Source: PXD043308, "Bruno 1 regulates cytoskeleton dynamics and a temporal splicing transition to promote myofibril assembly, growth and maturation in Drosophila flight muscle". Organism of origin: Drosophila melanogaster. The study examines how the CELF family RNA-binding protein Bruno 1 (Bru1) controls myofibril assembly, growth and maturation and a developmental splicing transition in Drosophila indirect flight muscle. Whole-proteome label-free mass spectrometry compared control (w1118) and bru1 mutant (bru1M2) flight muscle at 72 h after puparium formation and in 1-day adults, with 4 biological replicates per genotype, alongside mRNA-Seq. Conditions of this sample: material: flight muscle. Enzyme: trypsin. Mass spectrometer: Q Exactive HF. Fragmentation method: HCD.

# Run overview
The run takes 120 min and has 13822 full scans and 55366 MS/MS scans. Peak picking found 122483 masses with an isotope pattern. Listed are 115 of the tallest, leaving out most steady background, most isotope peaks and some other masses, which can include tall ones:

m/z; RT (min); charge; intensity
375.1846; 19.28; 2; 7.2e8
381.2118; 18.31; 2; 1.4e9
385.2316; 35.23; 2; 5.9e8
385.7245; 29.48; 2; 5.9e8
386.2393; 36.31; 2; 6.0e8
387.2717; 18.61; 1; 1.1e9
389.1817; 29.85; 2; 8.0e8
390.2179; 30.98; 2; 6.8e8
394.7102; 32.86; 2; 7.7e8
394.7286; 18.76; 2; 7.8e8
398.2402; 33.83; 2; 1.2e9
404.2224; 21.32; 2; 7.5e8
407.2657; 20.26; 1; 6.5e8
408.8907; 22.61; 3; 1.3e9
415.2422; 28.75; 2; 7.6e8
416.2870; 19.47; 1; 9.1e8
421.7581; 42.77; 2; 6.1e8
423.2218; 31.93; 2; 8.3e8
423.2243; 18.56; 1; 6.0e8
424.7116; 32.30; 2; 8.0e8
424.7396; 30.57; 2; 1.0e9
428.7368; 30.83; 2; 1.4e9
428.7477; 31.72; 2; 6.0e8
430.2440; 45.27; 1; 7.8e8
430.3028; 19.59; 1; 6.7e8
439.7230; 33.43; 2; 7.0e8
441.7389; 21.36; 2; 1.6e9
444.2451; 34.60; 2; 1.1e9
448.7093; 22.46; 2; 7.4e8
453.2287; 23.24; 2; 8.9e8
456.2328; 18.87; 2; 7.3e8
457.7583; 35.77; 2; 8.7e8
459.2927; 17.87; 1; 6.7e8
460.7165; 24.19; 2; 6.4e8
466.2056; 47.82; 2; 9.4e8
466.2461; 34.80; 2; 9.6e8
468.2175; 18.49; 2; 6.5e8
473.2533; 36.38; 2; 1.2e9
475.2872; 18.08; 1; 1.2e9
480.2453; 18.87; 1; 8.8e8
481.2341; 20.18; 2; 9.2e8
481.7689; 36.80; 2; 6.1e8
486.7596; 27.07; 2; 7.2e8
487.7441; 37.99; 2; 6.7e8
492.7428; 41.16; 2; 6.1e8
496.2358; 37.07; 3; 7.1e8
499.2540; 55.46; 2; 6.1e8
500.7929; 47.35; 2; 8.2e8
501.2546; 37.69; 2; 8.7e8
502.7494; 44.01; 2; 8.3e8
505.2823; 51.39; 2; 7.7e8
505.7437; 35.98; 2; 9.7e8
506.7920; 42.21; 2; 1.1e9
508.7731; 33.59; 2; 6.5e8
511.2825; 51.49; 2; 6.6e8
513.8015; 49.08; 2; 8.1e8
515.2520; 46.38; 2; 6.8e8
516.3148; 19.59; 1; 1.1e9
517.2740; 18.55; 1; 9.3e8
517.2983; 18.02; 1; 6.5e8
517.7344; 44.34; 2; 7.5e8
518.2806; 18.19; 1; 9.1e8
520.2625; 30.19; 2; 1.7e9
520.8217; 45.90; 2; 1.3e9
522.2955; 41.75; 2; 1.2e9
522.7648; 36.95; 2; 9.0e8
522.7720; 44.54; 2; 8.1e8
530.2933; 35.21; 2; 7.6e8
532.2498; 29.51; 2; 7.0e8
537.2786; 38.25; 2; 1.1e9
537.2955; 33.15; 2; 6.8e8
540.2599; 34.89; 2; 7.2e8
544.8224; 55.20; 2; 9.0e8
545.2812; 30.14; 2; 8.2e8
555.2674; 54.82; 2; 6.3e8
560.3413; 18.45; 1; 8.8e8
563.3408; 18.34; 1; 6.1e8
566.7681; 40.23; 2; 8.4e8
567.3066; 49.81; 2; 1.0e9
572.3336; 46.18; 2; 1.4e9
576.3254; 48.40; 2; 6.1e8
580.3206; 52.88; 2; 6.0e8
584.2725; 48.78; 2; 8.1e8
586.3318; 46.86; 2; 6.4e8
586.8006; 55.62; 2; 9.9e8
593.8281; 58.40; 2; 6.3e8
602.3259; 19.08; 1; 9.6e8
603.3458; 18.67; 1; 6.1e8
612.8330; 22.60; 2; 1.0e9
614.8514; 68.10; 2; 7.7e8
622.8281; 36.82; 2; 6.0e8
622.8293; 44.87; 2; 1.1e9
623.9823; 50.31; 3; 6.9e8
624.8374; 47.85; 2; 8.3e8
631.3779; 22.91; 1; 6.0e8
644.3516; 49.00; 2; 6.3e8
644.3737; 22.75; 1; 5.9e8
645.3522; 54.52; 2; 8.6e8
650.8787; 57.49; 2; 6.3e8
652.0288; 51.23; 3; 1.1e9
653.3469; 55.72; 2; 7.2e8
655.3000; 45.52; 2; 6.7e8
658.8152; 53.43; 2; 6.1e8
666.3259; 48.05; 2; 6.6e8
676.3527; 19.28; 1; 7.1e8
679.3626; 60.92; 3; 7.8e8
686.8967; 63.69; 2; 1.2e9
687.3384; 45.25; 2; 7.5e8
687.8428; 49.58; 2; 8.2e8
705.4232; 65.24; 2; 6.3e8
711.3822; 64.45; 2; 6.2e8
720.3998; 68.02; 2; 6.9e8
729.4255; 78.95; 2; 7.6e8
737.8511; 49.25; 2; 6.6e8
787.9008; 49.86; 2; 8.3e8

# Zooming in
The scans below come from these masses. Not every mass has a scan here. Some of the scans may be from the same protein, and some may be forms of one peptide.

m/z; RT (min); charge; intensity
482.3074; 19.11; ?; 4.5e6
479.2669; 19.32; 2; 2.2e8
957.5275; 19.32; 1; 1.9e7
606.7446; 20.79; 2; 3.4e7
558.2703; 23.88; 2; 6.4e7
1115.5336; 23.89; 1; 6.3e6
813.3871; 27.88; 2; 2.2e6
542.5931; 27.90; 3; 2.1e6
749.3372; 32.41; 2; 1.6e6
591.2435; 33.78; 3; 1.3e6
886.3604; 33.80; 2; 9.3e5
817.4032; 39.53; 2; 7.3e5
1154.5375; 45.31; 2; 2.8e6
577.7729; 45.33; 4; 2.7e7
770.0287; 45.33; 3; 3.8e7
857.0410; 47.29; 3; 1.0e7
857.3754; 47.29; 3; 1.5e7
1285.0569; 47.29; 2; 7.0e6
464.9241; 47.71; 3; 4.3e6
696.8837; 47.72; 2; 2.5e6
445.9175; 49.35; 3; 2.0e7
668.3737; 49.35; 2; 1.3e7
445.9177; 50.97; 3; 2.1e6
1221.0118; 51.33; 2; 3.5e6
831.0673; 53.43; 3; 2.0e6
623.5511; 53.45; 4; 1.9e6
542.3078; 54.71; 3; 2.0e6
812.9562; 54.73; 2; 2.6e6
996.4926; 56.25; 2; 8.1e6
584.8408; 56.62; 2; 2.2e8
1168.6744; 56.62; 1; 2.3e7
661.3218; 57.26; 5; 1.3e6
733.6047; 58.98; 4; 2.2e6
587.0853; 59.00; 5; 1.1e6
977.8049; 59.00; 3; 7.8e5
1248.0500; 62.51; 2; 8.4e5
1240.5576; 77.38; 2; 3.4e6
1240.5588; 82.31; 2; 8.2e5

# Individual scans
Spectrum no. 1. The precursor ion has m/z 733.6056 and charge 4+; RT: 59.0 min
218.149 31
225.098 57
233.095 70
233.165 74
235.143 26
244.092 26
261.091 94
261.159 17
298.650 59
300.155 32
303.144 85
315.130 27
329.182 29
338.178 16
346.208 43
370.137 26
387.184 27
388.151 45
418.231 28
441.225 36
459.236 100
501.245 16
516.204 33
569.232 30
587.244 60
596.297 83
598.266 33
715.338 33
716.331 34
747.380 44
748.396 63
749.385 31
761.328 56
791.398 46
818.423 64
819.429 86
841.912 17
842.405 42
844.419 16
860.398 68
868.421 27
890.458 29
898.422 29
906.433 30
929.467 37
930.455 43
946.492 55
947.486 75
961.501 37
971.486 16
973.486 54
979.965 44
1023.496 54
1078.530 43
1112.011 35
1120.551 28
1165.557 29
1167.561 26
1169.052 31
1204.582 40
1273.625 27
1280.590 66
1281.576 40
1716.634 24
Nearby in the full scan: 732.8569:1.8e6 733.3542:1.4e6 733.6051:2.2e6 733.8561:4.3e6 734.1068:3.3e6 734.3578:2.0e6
Assignments: a2 233.095, b2 261.091, y5^2 298.650, y2 303.144, int(EGQ) 315.130, y4-18 441.225, y4 459.236, int(ISHY) 501.245, y5 596.297, b5 598.266, y13^2 749.385, b6 761.328, y15^2 841.912, b7 860.398, b15^2 898.422, y16^2 906.433, b8 973.486, y17^2 979.965, y9 1023.496, b19^2 1112.011, b9 1120.551, y20^2 1167.561, y11 1273.625
Candidate peptides:
  MEISHYVLFEGQSHHIAENIHGVFH | secure, 99%

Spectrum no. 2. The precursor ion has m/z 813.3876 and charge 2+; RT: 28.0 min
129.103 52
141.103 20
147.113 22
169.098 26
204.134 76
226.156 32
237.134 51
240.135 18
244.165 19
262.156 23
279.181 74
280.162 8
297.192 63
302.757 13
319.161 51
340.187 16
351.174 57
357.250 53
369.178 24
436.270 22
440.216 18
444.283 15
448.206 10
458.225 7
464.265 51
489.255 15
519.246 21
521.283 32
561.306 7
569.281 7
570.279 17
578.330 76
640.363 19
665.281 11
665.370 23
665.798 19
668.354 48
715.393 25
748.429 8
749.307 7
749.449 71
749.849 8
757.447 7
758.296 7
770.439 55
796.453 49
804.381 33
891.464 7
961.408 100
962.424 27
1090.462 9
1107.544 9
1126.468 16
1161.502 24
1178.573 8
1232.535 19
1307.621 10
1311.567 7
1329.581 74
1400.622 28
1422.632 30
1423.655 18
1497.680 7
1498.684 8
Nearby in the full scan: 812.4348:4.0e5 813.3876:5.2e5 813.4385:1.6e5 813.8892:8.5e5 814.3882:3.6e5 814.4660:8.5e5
Assignments: y1-18 129.103, int(PA-28) 141.103, y1 147.113, int(PA) 169.098, y2 204.134, b2 226.156, int(APA) 240.135, b3-18 279.181, b3-17 280.162, b3 297.192, y3 319.161, int(PAAE) 369.178, y4 448.206, y5 519.246, b7 665.370, precursor-18^2 804.381, b9 891.464, y9 961.408, y10 1090.462, b11 1107.544, y11 1161.502, b12 1178.573, y12 1232.535, b13 1307.621, y13-18 1311.567, y13 1329.581, y14 1400.622, b14 1422.632, y15 1497.680, y15 M+1 1498.684
Candidate peptides:
  KPAPAAEPESEAEDGK | secure, 99%

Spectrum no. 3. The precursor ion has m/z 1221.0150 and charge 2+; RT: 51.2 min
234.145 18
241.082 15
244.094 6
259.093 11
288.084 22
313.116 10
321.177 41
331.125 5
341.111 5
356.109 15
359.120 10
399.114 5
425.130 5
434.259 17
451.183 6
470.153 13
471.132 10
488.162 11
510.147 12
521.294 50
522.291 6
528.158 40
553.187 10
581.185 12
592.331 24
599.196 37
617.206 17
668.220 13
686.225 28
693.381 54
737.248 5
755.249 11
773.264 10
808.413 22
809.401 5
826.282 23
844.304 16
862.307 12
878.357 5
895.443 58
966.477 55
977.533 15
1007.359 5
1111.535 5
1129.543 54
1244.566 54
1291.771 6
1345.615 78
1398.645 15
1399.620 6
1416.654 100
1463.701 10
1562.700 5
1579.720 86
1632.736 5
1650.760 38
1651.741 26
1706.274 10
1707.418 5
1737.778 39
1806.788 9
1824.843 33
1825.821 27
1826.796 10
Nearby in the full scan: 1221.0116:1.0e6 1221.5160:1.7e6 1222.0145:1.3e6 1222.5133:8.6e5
Assignments: y2 234.145, b2-18 241.082, int(DGA) 244.094, b2 259.093, int(DDG) 288.084, y3 321.177, int(DGAS) 331.125, b3-18 356.109, int(DDGA) 359.120, y4 434.259, int(YATD) 451.183, b4-18 471.132, y5 521.294, b5-18 528.158, y6 592.331, b6-18 599.196, b6 617.206, b7-18 686.225, y7 693.381, b8-18 773.264, y8 808.413, b9-18 844.304, b9 862.307, y9 895.443, y10 966.477, b10-18 1007.359, y11-18 1111.535, y11 1129.543, y12 1244.566, y13 1345.615, y14-18 1398.645, y14-17 1399.620, y14 1416.654, y15-17 1562.700, y15 1579.720, y16-18 1632.736, y16 1650.760, y17 1737.778, y18-18 1806.788
Candidate peptides:
  EEDDGASSAYATDYASDTASLSSK | secure, 99%

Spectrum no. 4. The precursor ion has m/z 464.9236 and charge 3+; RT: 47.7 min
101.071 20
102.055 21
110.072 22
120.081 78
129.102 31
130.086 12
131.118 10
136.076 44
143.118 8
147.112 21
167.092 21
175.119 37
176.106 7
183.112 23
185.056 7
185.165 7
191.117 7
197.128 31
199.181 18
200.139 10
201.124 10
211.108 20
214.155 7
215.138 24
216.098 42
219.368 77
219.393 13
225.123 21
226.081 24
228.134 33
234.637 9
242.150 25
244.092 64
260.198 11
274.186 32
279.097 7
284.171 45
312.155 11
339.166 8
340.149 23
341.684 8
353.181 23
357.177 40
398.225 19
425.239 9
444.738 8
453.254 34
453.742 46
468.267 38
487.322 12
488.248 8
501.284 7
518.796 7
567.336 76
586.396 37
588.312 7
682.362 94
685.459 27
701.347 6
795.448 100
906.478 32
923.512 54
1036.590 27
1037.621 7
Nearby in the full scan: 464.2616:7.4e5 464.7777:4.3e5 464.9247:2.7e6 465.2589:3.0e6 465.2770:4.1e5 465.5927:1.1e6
Assignments: imm Q 101.071, imm E 102.055, imm H 110.072, y1 175.119, a2 200.139, b2-17 211.108, int(LQ-28) 214.155, int(NE-28) 216.098, int(NE-18) 226.081, b2 228.134, y3^2 234.637, int(LQ) 242.150, int(NE) 244.092, y2 274.186, y4^2 284.171, b3-18 339.166, b3-17 340.149, y5^2 341.684, b3 357.177, y6^2 398.225, y7-18^2 453.254, y7-17^2 453.742, y3 468.267, y8^2 518.796, y4 567.336, y5 682.362, y6 795.448, y7-17 906.478, y7 923.512, y8 1036.590
Candidate peptides:
  INELQLDVH[Carbamidomethyl]VR | probable, 90%

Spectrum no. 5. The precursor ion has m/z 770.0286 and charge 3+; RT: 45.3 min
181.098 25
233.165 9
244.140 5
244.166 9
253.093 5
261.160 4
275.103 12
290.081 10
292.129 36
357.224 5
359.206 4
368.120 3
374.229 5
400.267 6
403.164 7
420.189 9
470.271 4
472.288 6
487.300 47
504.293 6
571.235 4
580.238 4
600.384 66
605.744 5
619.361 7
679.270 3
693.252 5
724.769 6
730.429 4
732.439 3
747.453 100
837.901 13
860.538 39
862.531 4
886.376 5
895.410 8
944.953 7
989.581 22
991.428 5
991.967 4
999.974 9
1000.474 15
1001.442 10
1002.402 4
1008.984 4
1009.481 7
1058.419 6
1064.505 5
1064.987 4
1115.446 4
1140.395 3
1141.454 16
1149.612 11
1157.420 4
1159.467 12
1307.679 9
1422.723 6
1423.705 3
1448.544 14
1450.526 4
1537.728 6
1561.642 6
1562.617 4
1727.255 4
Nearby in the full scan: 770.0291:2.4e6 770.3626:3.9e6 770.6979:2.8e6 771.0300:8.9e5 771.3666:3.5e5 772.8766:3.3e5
Assignments: int(LF-28) 233.165, int(SR) 244.140, y2 244.166, int(DH) 253.093, int(LF) 261.160, b2-17 275.103, int(C[Carbamidomethyl]E) 290.081, b2 292.129, int(ISR) 357.224, int(DHD) 368.120, y6^2 374.229, y3 400.267, b3-17 403.164, b3 420.189, y4-17 470.271, y4 487.300, int(FISR) 504.293, b10-18^2 571.235, b10^2 580.238, y5 600.384, b12^2 724.769, y6-17 730.429, y6 747.453, y14^2 837.901, y7 860.538, b7 886.376, y15^2 895.410, y16^2 944.953, y8 989.581, y17-18^2 999.974, y17-17^2 1000.474, y17^2 1008.984, y17^2 M+1 1009.481, b9 1058.419, y18-17^2 1064.505, b10-18 1141.454, y9 1149.612, b10 1159.467, y11 1307.679, b12 1448.544, y13 1537.728, b13 1561.642
Candidate peptides:
  YQQVDHDDGTC[Carbamidomethyl]ELFISRPK | secure, 99%

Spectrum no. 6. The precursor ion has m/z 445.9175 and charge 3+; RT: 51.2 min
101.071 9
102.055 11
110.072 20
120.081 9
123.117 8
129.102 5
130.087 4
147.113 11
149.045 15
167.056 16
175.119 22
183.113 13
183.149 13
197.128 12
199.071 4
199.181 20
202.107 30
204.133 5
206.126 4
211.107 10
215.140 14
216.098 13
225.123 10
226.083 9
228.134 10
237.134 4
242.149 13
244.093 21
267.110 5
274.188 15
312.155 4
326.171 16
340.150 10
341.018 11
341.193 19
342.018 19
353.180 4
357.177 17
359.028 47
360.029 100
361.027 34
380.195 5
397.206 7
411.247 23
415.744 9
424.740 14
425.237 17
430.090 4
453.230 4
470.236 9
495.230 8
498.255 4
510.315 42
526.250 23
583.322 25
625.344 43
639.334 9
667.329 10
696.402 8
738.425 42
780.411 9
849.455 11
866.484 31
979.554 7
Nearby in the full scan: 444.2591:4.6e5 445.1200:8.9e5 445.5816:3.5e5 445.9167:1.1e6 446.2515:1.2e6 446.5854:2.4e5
Compared with scan 4, this peptide measures about 57.02 Da lighter. The peaks in common include that scan's b2, b3, y1 and y2. Moved by the same mass, divided by the ion's charge: scan 4's y3 to 411.247, y3^2 to 206.126, y4 to 510.315, y5 to 625.344, y6 to 738.425.
Assignments: imm Q 101.071, imm E 102.055, imm H 110.072, y1 175.119, y3^2 206.126, b2-17 211.107, b2 228.134, y2 274.188, b3-17 340.150, b3 357.177, y3 411.247, y7-18^2 424.740, y7-17^2 425.237, b4-17 453.230, y4 510.315, y5 625.344, y6 738.425, y7-17 849.455, y7 866.484
Candidate peptides:
  INELQLDVHVR | secure, 99%

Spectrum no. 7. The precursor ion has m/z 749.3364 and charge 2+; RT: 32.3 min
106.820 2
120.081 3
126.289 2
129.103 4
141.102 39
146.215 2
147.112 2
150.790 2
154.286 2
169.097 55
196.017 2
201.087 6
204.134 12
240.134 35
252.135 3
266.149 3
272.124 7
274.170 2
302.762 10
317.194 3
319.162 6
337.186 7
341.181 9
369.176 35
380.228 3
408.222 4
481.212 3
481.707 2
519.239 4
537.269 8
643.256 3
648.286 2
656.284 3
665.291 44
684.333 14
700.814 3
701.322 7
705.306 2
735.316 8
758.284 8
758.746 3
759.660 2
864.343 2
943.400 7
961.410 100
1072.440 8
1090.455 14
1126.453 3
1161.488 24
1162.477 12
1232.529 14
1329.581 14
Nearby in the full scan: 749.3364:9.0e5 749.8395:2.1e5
Compared with scan 2, the neutral mass is about 128.10 Da lighter. Shared peaks include scan 2's y2, y3, y5, y9, y10, y11, y12 and y13. Shifted by that mass: scan 2's b7 to 537.269 (b6 here).
Assignments: y1-18 129.103, a2 141.102, y1 147.112, b2 169.097, int(AE) 201.087, y2 204.134, int(APA) 240.134, b3 266.149, int(AAE) 272.124, y3 319.162, b4 337.186, int(PAAE) 369.176, a5 380.228, b5 408.222, y9^2 481.212, y5 519.239, b6 537.269, int(PESEAE) 643.256, y6 648.286, y13-18^2 656.284, y13^2 665.291, y14^2 700.814, y7 735.316, y8 864.343, y9-18 943.400, y9 961.410, y10-18 1072.440, y10 1090.455, y11 1161.488, y12 1232.529, y13 1329.581
Candidate peptides:
  PAPAAEPESEAEDGK | secure, 99%

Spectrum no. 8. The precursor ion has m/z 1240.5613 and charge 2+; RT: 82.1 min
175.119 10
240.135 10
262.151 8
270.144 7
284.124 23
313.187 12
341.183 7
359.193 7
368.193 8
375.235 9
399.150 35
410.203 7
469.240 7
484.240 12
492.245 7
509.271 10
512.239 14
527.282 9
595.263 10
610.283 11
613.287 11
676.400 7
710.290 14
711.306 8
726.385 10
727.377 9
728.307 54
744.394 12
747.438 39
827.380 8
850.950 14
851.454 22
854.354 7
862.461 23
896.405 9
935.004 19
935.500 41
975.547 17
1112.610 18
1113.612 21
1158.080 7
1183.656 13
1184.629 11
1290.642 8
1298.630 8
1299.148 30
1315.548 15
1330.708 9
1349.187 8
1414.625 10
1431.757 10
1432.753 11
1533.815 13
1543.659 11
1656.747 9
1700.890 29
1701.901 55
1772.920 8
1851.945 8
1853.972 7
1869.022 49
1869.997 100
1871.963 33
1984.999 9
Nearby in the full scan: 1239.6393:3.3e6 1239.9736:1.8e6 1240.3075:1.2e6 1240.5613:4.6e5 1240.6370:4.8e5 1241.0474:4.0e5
Assignments: y5 610.283, b6 710.290, y7 854.354, y12 1315.548, y13 1414.625, y14 1543.659, y15 1656.747
Candidate peptides:
  YSEGLC[Carbamidomethyl]LLEVMSATAEDNGEYK selected as M+1 | probable, 85%
  none of these | outside chance, 15%

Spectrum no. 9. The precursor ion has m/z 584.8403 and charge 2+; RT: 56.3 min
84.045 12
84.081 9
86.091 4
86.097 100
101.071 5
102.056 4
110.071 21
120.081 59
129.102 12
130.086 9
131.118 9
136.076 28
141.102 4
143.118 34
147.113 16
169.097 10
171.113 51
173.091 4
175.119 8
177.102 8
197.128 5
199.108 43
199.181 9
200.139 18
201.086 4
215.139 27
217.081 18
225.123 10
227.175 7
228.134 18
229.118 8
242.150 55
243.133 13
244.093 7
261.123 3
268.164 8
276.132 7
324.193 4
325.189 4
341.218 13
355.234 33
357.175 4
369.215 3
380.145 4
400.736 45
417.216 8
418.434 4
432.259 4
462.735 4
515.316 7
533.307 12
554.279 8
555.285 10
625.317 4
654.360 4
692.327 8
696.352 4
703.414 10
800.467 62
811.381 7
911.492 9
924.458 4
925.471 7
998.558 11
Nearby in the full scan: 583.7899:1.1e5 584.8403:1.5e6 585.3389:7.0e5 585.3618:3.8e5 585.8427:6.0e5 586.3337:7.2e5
Assignments: imm K-17 84.081, imm L/I 86.097, y1-18 129.102, y1-17 130.086, a2 143.118, y1 147.113, b2 171.113, b3 268.164, a4 341.218, b4 369.215, y7^2 400.736, y3 432.259, y4 533.307, int(PAVTWV) 654.360, y6 703.414, y7 800.467, y9 998.558
Candidate peptides:
  GLPTPAVTWVK | secure, 99%

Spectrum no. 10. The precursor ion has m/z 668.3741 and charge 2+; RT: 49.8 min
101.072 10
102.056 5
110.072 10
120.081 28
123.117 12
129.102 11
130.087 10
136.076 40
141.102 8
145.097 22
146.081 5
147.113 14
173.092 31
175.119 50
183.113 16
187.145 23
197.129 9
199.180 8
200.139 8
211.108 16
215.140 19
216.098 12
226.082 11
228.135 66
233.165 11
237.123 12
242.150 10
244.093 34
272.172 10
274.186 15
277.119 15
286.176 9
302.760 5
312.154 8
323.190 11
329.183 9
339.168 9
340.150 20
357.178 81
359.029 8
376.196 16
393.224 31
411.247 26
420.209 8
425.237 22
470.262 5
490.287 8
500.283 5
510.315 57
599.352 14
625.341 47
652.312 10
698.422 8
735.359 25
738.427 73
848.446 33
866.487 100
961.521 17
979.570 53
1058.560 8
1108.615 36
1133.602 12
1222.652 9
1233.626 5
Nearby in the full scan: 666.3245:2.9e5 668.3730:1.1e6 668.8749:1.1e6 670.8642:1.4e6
The same neutral mass as scan 6, in a different charge state. The peaks in common include that scan's b3, y1, y2, y3, y4, y5, y6 and y7.
Assignments: imm Q 101.072, imm E 102.056, imm H 110.072, y1 175.119, a2 200.139, b2-17 211.108, int(NE-28) 216.098, int(NE-18) 226.082, b2 228.135, int(LQ) 242.150, int(NE) 244.093, y2 274.186, a3 329.183, b3-18 339.168, b3-17 340.150, b3 357.178, y3 411.247, y7-17^2 425.237, b4 470.262, y8^2 490.287, y4 510.315, y5 625.341, y6 738.427, y7 866.487, y8 979.570, y9 1108.615, y10 1222.652
Candidate peptides:
  INELQLDVHVR | secure, 99%

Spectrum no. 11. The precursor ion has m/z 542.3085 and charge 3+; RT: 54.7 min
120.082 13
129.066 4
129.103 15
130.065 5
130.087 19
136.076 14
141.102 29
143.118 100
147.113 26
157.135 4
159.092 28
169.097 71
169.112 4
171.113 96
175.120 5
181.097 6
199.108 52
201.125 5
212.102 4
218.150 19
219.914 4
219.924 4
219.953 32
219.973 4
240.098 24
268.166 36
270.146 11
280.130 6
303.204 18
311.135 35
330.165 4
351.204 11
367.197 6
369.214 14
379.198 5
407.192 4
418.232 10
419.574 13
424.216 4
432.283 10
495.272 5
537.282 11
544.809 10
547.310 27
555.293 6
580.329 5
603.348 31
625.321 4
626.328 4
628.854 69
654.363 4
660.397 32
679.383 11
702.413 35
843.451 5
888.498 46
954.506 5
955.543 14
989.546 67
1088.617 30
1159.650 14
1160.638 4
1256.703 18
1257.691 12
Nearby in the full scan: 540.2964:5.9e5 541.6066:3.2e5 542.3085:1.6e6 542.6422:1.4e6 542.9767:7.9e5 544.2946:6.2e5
Against scan 9, the neutral mass is about 456.24 Da heavier. Recurring here: scan 9's b2, b3, b4 and y1. Moved by the same mass, divided by the ion's charge: scan 9's y3 to 888.498 (y7 here), y4 to 989.546 (y8 here), y6 to 1159.650 (y10 here), y7 to 1256.703 (y11 here), y7^2 to 628.854 (y11^2 here).
Assignments: y1-18 129.103, y1-17 130.087, int(PA-28) 141.102, a2 143.118, y1 147.113, imm W 159.092, int(PA) 169.097, b2 171.113, int(PT-18) 181.097, int(PT) 199.108, int(VT) 201.125, b3 268.166, int(TPA) 270.146, y3 303.204, b4-18 351.204, int(PTPA) 367.197, b4 369.214, y4 418.232, y8^2 495.272, y9^2 544.809, int(PAVTW) 555.293, y10^2 580.329, y5 603.348, y11^2 628.854, int(PAVTWV) 654.363, y12^2 679.383, y6 702.413, y7 888.498, y8 989.546, y9 1088.617, y10 1159.650, y11 1256.703
Candidate peptides:
  GLPTPAVTWVK[Carbamidomethyl]DGVK | probable, 90%

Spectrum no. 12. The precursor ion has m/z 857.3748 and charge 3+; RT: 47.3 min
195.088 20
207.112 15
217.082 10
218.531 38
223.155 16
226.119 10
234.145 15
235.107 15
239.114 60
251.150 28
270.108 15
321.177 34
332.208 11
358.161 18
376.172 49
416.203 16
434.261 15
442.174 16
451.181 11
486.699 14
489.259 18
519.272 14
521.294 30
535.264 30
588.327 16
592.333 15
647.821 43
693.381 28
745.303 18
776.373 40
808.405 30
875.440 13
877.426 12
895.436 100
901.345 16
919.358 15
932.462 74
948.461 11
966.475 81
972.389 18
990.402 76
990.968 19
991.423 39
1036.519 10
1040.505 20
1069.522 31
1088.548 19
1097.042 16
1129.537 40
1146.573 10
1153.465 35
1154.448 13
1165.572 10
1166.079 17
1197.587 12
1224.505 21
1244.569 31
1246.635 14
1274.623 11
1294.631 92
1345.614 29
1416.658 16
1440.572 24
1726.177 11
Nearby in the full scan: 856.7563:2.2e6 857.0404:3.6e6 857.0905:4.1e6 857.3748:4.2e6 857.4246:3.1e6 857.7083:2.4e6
Assignments: int(AY-28) 207.112, int(TD) 217.082, y2 234.145, int(AY) 235.107, y3 321.177, y4 434.261, b9-18^2 451.181, b10-18^2 486.699, y5 521.294, y6 592.333, y7 693.381, b7 745.303, y8 808.405, y9-18 877.426, y9 895.436, b9-18 901.345, b9 919.358, y10-18 948.461, y10 966.475, b10-18 972.389, b10 990.402, y11 1129.537, b11 1153.465, b12 1224.505, y12 1244.569, y13 1345.614, y14 1416.658, b14 1440.572
Candidate peptides:
  KEEDDGASSAYATDYASDTASLSSK selected as M+1 | secure, 99%

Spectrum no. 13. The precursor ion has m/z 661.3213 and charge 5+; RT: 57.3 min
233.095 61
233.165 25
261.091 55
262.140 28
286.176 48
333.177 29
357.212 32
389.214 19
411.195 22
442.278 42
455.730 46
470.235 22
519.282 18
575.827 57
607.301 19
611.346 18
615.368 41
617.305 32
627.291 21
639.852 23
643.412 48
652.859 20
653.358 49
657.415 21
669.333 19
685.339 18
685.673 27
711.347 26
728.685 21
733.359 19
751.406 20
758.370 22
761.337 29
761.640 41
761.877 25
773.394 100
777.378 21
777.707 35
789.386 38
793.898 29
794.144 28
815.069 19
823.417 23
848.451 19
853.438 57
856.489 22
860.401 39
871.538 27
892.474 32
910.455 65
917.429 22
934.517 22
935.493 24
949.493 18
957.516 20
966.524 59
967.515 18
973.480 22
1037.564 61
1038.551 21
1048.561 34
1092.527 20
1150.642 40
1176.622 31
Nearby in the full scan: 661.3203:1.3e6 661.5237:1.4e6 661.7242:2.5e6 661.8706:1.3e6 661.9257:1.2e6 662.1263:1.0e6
Assignments: a2 233.095, b2 261.091, y2 262.140, y3 333.177, y8^2 455.730, y4 470.235, y5 617.305, y12^2 669.333, y18^3 685.339, y18^3 M+1 685.673, y7 773.394, y20^3 777.378, y20^3 M+1 777.707, y21^3 815.069, b7 860.401, y8 910.455, b8 973.480
Candidate peptides:
  MEISHYVLFEGQSHH[Carbamidomethyl]IAENIHGVFHADK | outside chance, 15%
  MEISHYVLFEGQSH[Carbamidomethyl]HIAENIHGVFHADK | outside chance, 15%
  MEISHYVLFE[Carbamidomethyl]GQSHHIAENIHGVFHADK | outside chance, 5%
  none of these | favoured, 65%

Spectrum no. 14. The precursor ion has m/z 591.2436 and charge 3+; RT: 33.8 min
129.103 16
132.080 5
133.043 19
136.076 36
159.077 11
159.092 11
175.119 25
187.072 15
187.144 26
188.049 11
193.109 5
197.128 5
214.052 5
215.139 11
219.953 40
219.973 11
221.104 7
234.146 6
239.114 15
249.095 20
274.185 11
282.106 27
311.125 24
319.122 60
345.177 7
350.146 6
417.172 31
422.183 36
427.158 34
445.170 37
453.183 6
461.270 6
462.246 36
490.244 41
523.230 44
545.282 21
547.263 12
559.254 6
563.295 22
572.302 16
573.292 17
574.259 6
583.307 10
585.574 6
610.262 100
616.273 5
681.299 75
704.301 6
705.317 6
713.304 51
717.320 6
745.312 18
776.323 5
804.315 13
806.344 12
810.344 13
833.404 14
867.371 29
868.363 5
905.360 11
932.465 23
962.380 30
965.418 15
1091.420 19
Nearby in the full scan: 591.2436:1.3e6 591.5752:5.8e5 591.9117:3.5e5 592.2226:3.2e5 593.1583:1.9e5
Assignments: a1 133.043, int(TG) 159.077, imm W 159.092, y1 175.119, int(GE) 187.072, a2 319.122, y3 422.183, b7^2 453.183, y4 523.230, y5 610.262, y6 681.299, y13-18^2 704.301, y13^2 713.304, b6 804.315, y14^2 806.344, y7 810.344, y8 867.371, b7 905.360, b8 962.380, b9 1091.420
Candidate peptides:
  C[Carbamidomethyl]WGRDETGEASTSC[Carbamidomethyl]R | secure, 99%

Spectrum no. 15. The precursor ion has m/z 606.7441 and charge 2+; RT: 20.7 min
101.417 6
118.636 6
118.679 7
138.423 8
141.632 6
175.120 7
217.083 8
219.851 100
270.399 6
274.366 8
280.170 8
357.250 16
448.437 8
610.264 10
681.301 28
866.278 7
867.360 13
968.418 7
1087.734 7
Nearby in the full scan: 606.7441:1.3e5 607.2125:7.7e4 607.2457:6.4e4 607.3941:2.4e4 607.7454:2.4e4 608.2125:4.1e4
Compared with scan 14, the neutral mass is about 559.24 Da lighter. Recurring here: scan 14's y1, y5, y6 and y8.
Assignments: y1 175.120, a2 217.083, y5 610.264, y6 681.301, y8 867.360, y9 968.418
Candidate peptides:
  DETGEASTSC[Carbamidomethyl]R | secure, 99%

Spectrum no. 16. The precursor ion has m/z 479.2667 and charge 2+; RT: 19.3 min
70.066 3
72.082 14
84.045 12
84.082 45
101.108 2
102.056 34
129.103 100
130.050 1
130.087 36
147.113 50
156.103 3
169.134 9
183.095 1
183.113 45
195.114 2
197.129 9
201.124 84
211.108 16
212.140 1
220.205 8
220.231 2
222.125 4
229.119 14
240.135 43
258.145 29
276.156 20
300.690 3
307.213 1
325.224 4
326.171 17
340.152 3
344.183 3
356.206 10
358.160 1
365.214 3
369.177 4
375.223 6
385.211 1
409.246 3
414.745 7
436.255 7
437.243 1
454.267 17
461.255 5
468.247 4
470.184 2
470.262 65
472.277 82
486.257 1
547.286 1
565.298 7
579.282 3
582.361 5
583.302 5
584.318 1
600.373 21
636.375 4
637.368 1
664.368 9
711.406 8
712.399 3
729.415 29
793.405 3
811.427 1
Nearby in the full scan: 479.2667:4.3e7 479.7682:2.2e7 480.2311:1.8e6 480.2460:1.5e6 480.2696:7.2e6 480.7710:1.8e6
Assignments: imm P 70.066, imm V 72.082, imm E-18 84.045, imm K-17 84.082, imm K 101.108, a1 102.056, y1-18 129.103, y1-17 130.087, y1 147.113, int(PV-28) 169.134, int(PV) 197.129, a2 201.124, b2-18 211.108, b2 229.119, y2-18 258.145, y2 276.156, y5^2 300.690, int(KPV) 325.224, int(PVE) 326.171, b3-18 340.152, y6-18^2 356.206, b3 358.160, y6^2 365.214, y3 375.223, y7^2 414.745, y4-18 454.267, b4-18 468.247, precursor-18^2 470.262, y4 472.277, b4 486.257, b5-18 565.298, y5-18 582.361, y5 600.373, b6-18 664.368, y6-18 711.406, y6 729.415, b7-18 793.405, b7 811.427
Candidate peptides:
  EVEKPVEK | secure, 99%

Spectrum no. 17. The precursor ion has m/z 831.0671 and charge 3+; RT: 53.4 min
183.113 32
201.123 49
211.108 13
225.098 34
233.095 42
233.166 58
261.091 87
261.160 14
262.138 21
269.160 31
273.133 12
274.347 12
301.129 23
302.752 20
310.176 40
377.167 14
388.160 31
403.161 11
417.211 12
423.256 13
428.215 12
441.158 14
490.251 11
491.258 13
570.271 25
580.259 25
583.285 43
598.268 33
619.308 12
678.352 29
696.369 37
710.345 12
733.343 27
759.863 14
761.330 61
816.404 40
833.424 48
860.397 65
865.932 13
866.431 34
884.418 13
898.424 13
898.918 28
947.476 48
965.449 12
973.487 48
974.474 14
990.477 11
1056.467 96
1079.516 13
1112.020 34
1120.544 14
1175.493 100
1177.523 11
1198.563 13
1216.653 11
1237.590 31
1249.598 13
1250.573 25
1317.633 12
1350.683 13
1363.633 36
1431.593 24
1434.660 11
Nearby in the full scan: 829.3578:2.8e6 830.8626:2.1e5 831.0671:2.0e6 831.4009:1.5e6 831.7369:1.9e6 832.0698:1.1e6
Against scan 1, this peptide measures about 440.21 Da lighter. Shared peaks include scan 1's b2, b5, b6, b7, b8, b9, b15^2 and b19^2. Moved by the same mass, divided by the ion's charge: that scan's y9 to 583.285 (y5 here), y11 to 833.424 (y7 here), y17^2 to 759.863 (y13^2 here), y20^2 to 947.476 (y16^2 here).
Assignments: int(IS-18) 183.113, int(IS) 201.123, int(SH) 225.098, a2 233.095, int(LF-28) 233.166, b2 261.091, int(LF) 261.160, y2 269.160, int(HY-28) 273.133, int(HY) 301.129, int(SHY) 388.160, y7^2 417.211, int(IAEN) 428.215, a5 570.271, b5-18 580.259, y5 583.285, b5 598.268, y6-18 678.352, y6 696.369, y13^2 759.863, b6 761.330, y14^2 816.404, y7 833.424, b7 860.397, y15^2 865.932, b15^2 898.424, y16^2 947.476, b8 973.487, b17^2 990.477, b19^2 1112.020, b9 1120.544, b10 1249.598, b12 1434.660
Candidate peptides:
  MEISHYVLFEGQSHHIAENIH | secure, 99%

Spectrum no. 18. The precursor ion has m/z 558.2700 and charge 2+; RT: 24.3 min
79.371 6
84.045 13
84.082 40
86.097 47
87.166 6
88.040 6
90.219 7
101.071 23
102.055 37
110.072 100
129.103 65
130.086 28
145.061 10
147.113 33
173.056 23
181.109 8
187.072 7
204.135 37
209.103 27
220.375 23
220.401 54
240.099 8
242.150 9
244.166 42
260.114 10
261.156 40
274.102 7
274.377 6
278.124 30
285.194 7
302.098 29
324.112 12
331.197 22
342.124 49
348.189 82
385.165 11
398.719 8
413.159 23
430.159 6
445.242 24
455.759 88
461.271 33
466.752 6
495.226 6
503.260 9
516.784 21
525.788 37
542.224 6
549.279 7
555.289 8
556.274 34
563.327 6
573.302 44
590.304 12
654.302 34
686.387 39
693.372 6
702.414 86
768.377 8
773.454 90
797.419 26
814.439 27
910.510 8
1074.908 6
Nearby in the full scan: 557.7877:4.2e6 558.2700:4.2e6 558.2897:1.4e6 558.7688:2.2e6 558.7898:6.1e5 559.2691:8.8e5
Assignments: imm E-18 84.045, imm K-17 84.082, imm L/I 86.097, a1 88.040, imm Q 101.071, imm E 102.055, y1-18 129.103, y1-17 130.086, a2 145.061, y1 147.113, b2 173.056, y2 244.166, a3 274.102, b3 302.098, y3 331.197, y7-18^2 398.719, b4 430.159, y4 445.242, y5-18 555.289, y5-17 556.274, y5 573.302, y6 686.387, y7-17 797.419, y7 814.439
Candidate peptides:
  DGEQIQNSPK | secure, 99%
Probably mixed in: M[Oxidation]GHAGAIISGGK (2+), giving y2 204.135, y3 261.156, b3 342.124, y4 348.189, b4 413.159, y5 461.271, b7 654.302, y8 702.414, y9 773.454, y10 910.510

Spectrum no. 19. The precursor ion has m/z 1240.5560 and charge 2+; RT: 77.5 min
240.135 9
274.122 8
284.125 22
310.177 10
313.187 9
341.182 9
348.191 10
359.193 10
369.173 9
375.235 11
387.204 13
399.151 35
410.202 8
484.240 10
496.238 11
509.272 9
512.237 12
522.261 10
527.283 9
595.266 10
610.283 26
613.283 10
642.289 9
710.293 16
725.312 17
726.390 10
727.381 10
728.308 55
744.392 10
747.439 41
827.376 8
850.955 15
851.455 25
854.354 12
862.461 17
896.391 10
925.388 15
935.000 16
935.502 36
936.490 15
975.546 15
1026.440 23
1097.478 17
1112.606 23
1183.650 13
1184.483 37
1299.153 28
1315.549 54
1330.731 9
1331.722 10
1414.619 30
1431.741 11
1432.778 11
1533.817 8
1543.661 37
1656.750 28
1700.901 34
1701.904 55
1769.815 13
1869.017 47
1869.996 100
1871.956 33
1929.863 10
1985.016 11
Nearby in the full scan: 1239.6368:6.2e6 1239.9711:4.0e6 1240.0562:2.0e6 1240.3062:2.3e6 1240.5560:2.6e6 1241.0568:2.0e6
Assignments: y2 310.177, int(LC[Carbamidomethyl]L) 387.204, y4 496.238, y5 610.283, y6 725.312, y7 854.354, y8 925.388, y9 1026.440, y10 1097.478, y12 1315.549, y13 1414.619, y14 1543.661, y15 1656.750, y16 1769.815, y17 1929.863
Candidate peptides:
  YSEGLC[Carbamidomethyl]LLEVMSATAEDNGEYK selected as M+1 | secure, 99%

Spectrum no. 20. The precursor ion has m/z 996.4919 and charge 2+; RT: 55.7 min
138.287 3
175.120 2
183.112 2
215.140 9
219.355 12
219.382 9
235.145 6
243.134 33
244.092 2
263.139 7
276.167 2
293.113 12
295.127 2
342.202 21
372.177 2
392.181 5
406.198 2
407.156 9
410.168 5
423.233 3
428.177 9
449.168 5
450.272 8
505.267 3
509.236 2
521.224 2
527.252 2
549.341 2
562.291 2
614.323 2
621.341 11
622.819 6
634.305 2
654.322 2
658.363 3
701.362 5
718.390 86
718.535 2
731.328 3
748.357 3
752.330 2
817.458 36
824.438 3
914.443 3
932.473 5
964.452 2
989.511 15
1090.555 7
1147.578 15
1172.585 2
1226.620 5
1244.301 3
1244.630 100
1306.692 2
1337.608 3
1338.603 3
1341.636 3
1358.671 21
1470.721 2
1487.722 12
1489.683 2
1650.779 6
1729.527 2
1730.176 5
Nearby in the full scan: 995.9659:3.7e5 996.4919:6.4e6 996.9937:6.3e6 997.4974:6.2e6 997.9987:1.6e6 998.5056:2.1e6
Assignments: y1 175.120, a2 215.140, int(VY-28) 235.145, b2 243.134, int(EN) 244.092, int(VY) 263.139, y2 276.167, int(YE) 293.113, b3 342.202, int(EVY) 392.181, int(YEN) 407.156, y3 423.233, int(PGTGD) 428.177, b4 505.267, int(EVYE) 521.224, y5 621.341, y12^2 622.819, b5 634.305, y6-17 701.362, y6 718.390, b6-17 731.328, b6 748.357, y7 817.458, y9 989.511, y10 1090.555, y11 1147.578, y12-18 1226.620, y12 1244.630, y13-17 1341.636, y13 1358.671, y14 1487.722, y15 1650.779
Candidate peptides:
  LEVYENPGTGDVPPTFTR | secure, 99%

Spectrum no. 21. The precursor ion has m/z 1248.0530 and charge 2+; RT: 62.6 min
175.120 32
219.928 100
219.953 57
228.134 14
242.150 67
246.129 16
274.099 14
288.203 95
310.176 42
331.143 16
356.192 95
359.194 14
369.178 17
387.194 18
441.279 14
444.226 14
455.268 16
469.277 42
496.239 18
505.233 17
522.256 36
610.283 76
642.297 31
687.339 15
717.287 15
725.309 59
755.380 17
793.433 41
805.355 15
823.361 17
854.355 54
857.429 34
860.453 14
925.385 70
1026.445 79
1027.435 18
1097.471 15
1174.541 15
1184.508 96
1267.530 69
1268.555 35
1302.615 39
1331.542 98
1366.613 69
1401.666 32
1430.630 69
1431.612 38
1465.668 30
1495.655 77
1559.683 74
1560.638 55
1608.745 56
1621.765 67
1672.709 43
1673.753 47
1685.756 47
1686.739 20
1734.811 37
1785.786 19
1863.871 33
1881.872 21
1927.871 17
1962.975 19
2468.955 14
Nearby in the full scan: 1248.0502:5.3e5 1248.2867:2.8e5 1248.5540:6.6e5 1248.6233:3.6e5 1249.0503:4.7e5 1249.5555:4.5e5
Assignments: y2 310.176, int(GLC[Carbamidomethyl]) 331.143, int(GLC[Carbamidomethyl]L) 444.226, y4 496.239, y5 610.283, y6 725.309, b7-18 805.355, b7 823.361, y7 854.355, y8 925.385, y9 1026.445, y10 1097.471, y11 1184.508, y12 1331.542, y13-64 1366.613, y13 1430.630, y14-64 1495.655, y14 1559.683, y15-64 1608.745, y15 1672.709, y16 1785.786, y17-18 1927.871
Candidate peptides:
  YSEGLC[Carbamidomethyl]LLEVM[Oxidation]SATAEDNGEYK | secure, 99%

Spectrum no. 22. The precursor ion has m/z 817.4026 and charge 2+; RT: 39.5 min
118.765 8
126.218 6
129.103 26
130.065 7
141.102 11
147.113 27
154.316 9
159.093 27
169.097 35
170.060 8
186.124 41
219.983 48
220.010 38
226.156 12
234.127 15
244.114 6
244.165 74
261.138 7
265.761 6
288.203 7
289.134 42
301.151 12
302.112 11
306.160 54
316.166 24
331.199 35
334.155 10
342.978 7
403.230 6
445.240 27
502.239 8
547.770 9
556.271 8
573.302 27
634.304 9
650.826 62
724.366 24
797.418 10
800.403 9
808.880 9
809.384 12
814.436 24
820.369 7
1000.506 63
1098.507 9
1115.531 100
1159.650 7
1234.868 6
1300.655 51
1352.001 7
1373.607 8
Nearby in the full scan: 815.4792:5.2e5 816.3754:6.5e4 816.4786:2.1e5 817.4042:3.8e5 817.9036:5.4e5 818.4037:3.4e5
Compared with scan 18, this peptide measures about 518.27 Da heavier. Shared peaks include that scan's y1, y2, y3, y4, y5 and y7. Shifted by that mass: scan 18's b3 to 820.369 (b6 here).
Assignments: y1-18 129.103, y1 147.113, imm W 159.093, y2-18 226.156, y2 244.165, int(K[Carbamidomethyl]D) 301.151, a2 306.160, y3 331.199, b2 334.155, y4 445.240, b3-17 502.239, y5-17 556.271, y5 573.302, b4 634.304, y11^2 650.826, y12^2 724.366, y7-17 797.418, precursor-17^2 808.880, precursor-17^2 M+1 809.384, y7 814.436, b6 820.369, y9 1000.506, y10-17 1098.507, y10 1115.531, y11 1300.655, b11-17 1373.607
Candidate peptides:
  WFK[Carbamidomethyl]DGEQIQNSPK | favoured, 75%
  none of these | outside chance, 25%

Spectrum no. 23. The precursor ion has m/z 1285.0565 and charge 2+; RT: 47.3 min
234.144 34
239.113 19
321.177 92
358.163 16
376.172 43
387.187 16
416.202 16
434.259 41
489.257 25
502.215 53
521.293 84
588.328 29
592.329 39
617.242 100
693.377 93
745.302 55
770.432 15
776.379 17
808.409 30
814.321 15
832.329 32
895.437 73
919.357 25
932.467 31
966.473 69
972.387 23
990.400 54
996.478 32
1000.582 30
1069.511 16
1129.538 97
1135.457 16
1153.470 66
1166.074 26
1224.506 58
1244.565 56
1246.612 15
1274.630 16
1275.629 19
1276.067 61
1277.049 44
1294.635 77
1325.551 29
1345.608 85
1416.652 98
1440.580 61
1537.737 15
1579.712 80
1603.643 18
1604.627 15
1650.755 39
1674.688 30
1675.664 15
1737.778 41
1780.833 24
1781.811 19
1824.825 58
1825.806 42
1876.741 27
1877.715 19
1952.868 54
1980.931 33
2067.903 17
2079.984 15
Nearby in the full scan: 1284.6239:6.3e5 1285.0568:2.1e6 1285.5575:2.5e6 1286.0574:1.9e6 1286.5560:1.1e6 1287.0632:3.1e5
Against scan 3, this peptide measures about 128.08 Da heavier. The peaks in common include that scan's y10, y11, y12, y13, y14, y15, y16 and y17. Moved by the same mass: scan 3's b6 to 745.302 (b7 here), b9 to 990.400 (b10 here).
Assignments: y2 234.144, y3 321.177, b3 387.187, y4 434.259, b4 502.215, y5 521.293, y6 592.329, b5 617.242, y7 693.377, b7 745.302, y8 808.409, b8-18 814.321, b8 832.329, y9 895.437, b9 919.357, y10 966.473, b10-18 972.387, b10 990.400, y11 1129.538, b11-18 1135.457, b11 1153.470, b12 1224.506, y12 1244.565, b13 1325.551, y13 1345.608, y14 1416.652, b14 1440.580, y15 1579.712, b15 1603.643, y16 1650.755, b16 1674.688, y17 1737.778, y18 1824.825, b18 1876.741, y20 1952.868, y21 2067.903
Candidate peptides:
  KEEDDGASSAYATDYASDTASLSSK | secure, 99%

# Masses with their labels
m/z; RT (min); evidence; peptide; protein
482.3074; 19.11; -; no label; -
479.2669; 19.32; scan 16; EVEKPVEK; Strn-Mlck
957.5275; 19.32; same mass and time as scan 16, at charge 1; EVEKPVEK; Strn-Mlck
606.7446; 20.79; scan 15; DETGEASTSC[Carbamidomethyl]R; Strn-Mlck
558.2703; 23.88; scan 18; DGEQIQNSPK; Strn-Mlck
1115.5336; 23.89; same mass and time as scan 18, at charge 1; DGEQIQNSPK; Strn-Mlck
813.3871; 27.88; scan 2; KPAPAAEPESEAEDGK; Strn-Mlck
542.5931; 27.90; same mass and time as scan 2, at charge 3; KPAPAAEPESEAEDGK; Strn-Mlck
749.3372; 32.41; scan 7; PAPAAEPESEAEDGK; Strn-Mlck
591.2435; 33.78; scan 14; C[Carbamidomethyl]WGRDETGEASTSC[Carbamidomethyl]R; Strn-Mlck
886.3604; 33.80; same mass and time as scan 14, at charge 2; C[Carbamidomethyl]WGRDETGEASTSC[Carbamidomethyl]R; Strn-Mlck
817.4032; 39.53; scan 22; WFK[Carbamidomethyl]DGEQIQNSPK (uncertain); Strn-Mlck, if the peptide is right
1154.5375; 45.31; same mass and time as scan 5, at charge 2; YQQVDHDDGTC[Carbamidomethyl]ELFISRPK; Strn-Mlck
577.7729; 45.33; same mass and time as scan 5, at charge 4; YQQVDHDDGTC[Carbamidomethyl]ELFISRPK; Strn-Mlck
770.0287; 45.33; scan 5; YQQVDHDDGTC[Carbamidomethyl]ELFISRPK; Strn-Mlck
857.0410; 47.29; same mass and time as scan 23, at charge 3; KEEDDGASSAYATDYASDTASLSSK; Strn-Mlck
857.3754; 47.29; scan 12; KEEDDGASSAYATDYASDTASLSSK selected as M+1; Strn-Mlck
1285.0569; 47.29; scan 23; KEEDDGASSAYATDYASDTASLSSK; Strn-Mlck
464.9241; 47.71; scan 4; INELQLDVH[Carbamidomethyl]VR; Strn-Mlck
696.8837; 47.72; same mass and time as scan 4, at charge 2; INELQLDVH[Carbamidomethyl]VR; Strn-Mlck
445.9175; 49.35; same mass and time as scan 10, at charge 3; INELQLDVHVR; Strn-Mlck
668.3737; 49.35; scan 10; INELQLDVHVR; Strn-Mlck
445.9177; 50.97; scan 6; INELQLDVHVR; Strn-Mlck
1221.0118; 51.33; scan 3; EEDDGASSAYATDYASDTASLSSK; Strn-Mlck
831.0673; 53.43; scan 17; MEISHYVLFEGQSHHIAENIH; Strn-Mlck
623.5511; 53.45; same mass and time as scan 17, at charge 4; MEISHYVLFEGQSHHIAENIH; Strn-Mlck
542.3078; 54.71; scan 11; GLPTPAVTWVK[Carbamidomethyl]DGVK; Strn-Mlck
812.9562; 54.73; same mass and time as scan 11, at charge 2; GLPTPAVTWVK[Carbamidomethyl]DGVK; Strn-Mlck
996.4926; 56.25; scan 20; LEVYENPGTGDVPPTFTR; Strn-Mlck
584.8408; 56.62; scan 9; GLPTPAVTWVK; Strn-Mlck
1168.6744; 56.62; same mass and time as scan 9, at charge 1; GLPTPAVTWVK; Strn-Mlck
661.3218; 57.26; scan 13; MEISHYVLFEGQSHH[Carbamidomethyl]IAENIHGVFHADK (only a guess); Strn-Mlck, if the peptide is right
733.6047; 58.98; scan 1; MEISHYVLFEGQSHHIAENIHGVFH; Strn-Mlck
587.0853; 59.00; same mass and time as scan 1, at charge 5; MEISHYVLFEGQSHHIAENIHGVFH; Strn-Mlck
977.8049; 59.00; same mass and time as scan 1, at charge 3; MEISHYVLFEGQSHHIAENIHGVFH; Strn-Mlck
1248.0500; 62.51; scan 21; YSEGLC[Carbamidomethyl]LLEVM[Oxidation]SATAEDNGEYK; Strn-Mlck
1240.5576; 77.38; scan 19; YSEGLC[Carbamidomethyl]LLEVMSATAEDNGEYK selected as M+1; Strn-Mlck
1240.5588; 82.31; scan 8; YSEGLC[Carbamidomethyl]LLEVMSATAEDNGEYK selected as M+1; Strn-Mlck

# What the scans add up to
- Scans 1, 2, 3, 4, 5, 6, 7, 8, 9, 10, 11, 12, 14, 15, 16, 17, 18, 19, 20, 21 and 23: 16 peptides of Stretchin-Mlck, isoform R (Strn-Mlck, A1ZA73). These scans cover residues 1150-1174, 1184-1207, 1214-1238, 1281-1290, 1295-1349, 1359-1384 and 1391-1409 of its 1918 residues. Scans 13 and 22 may belong here too.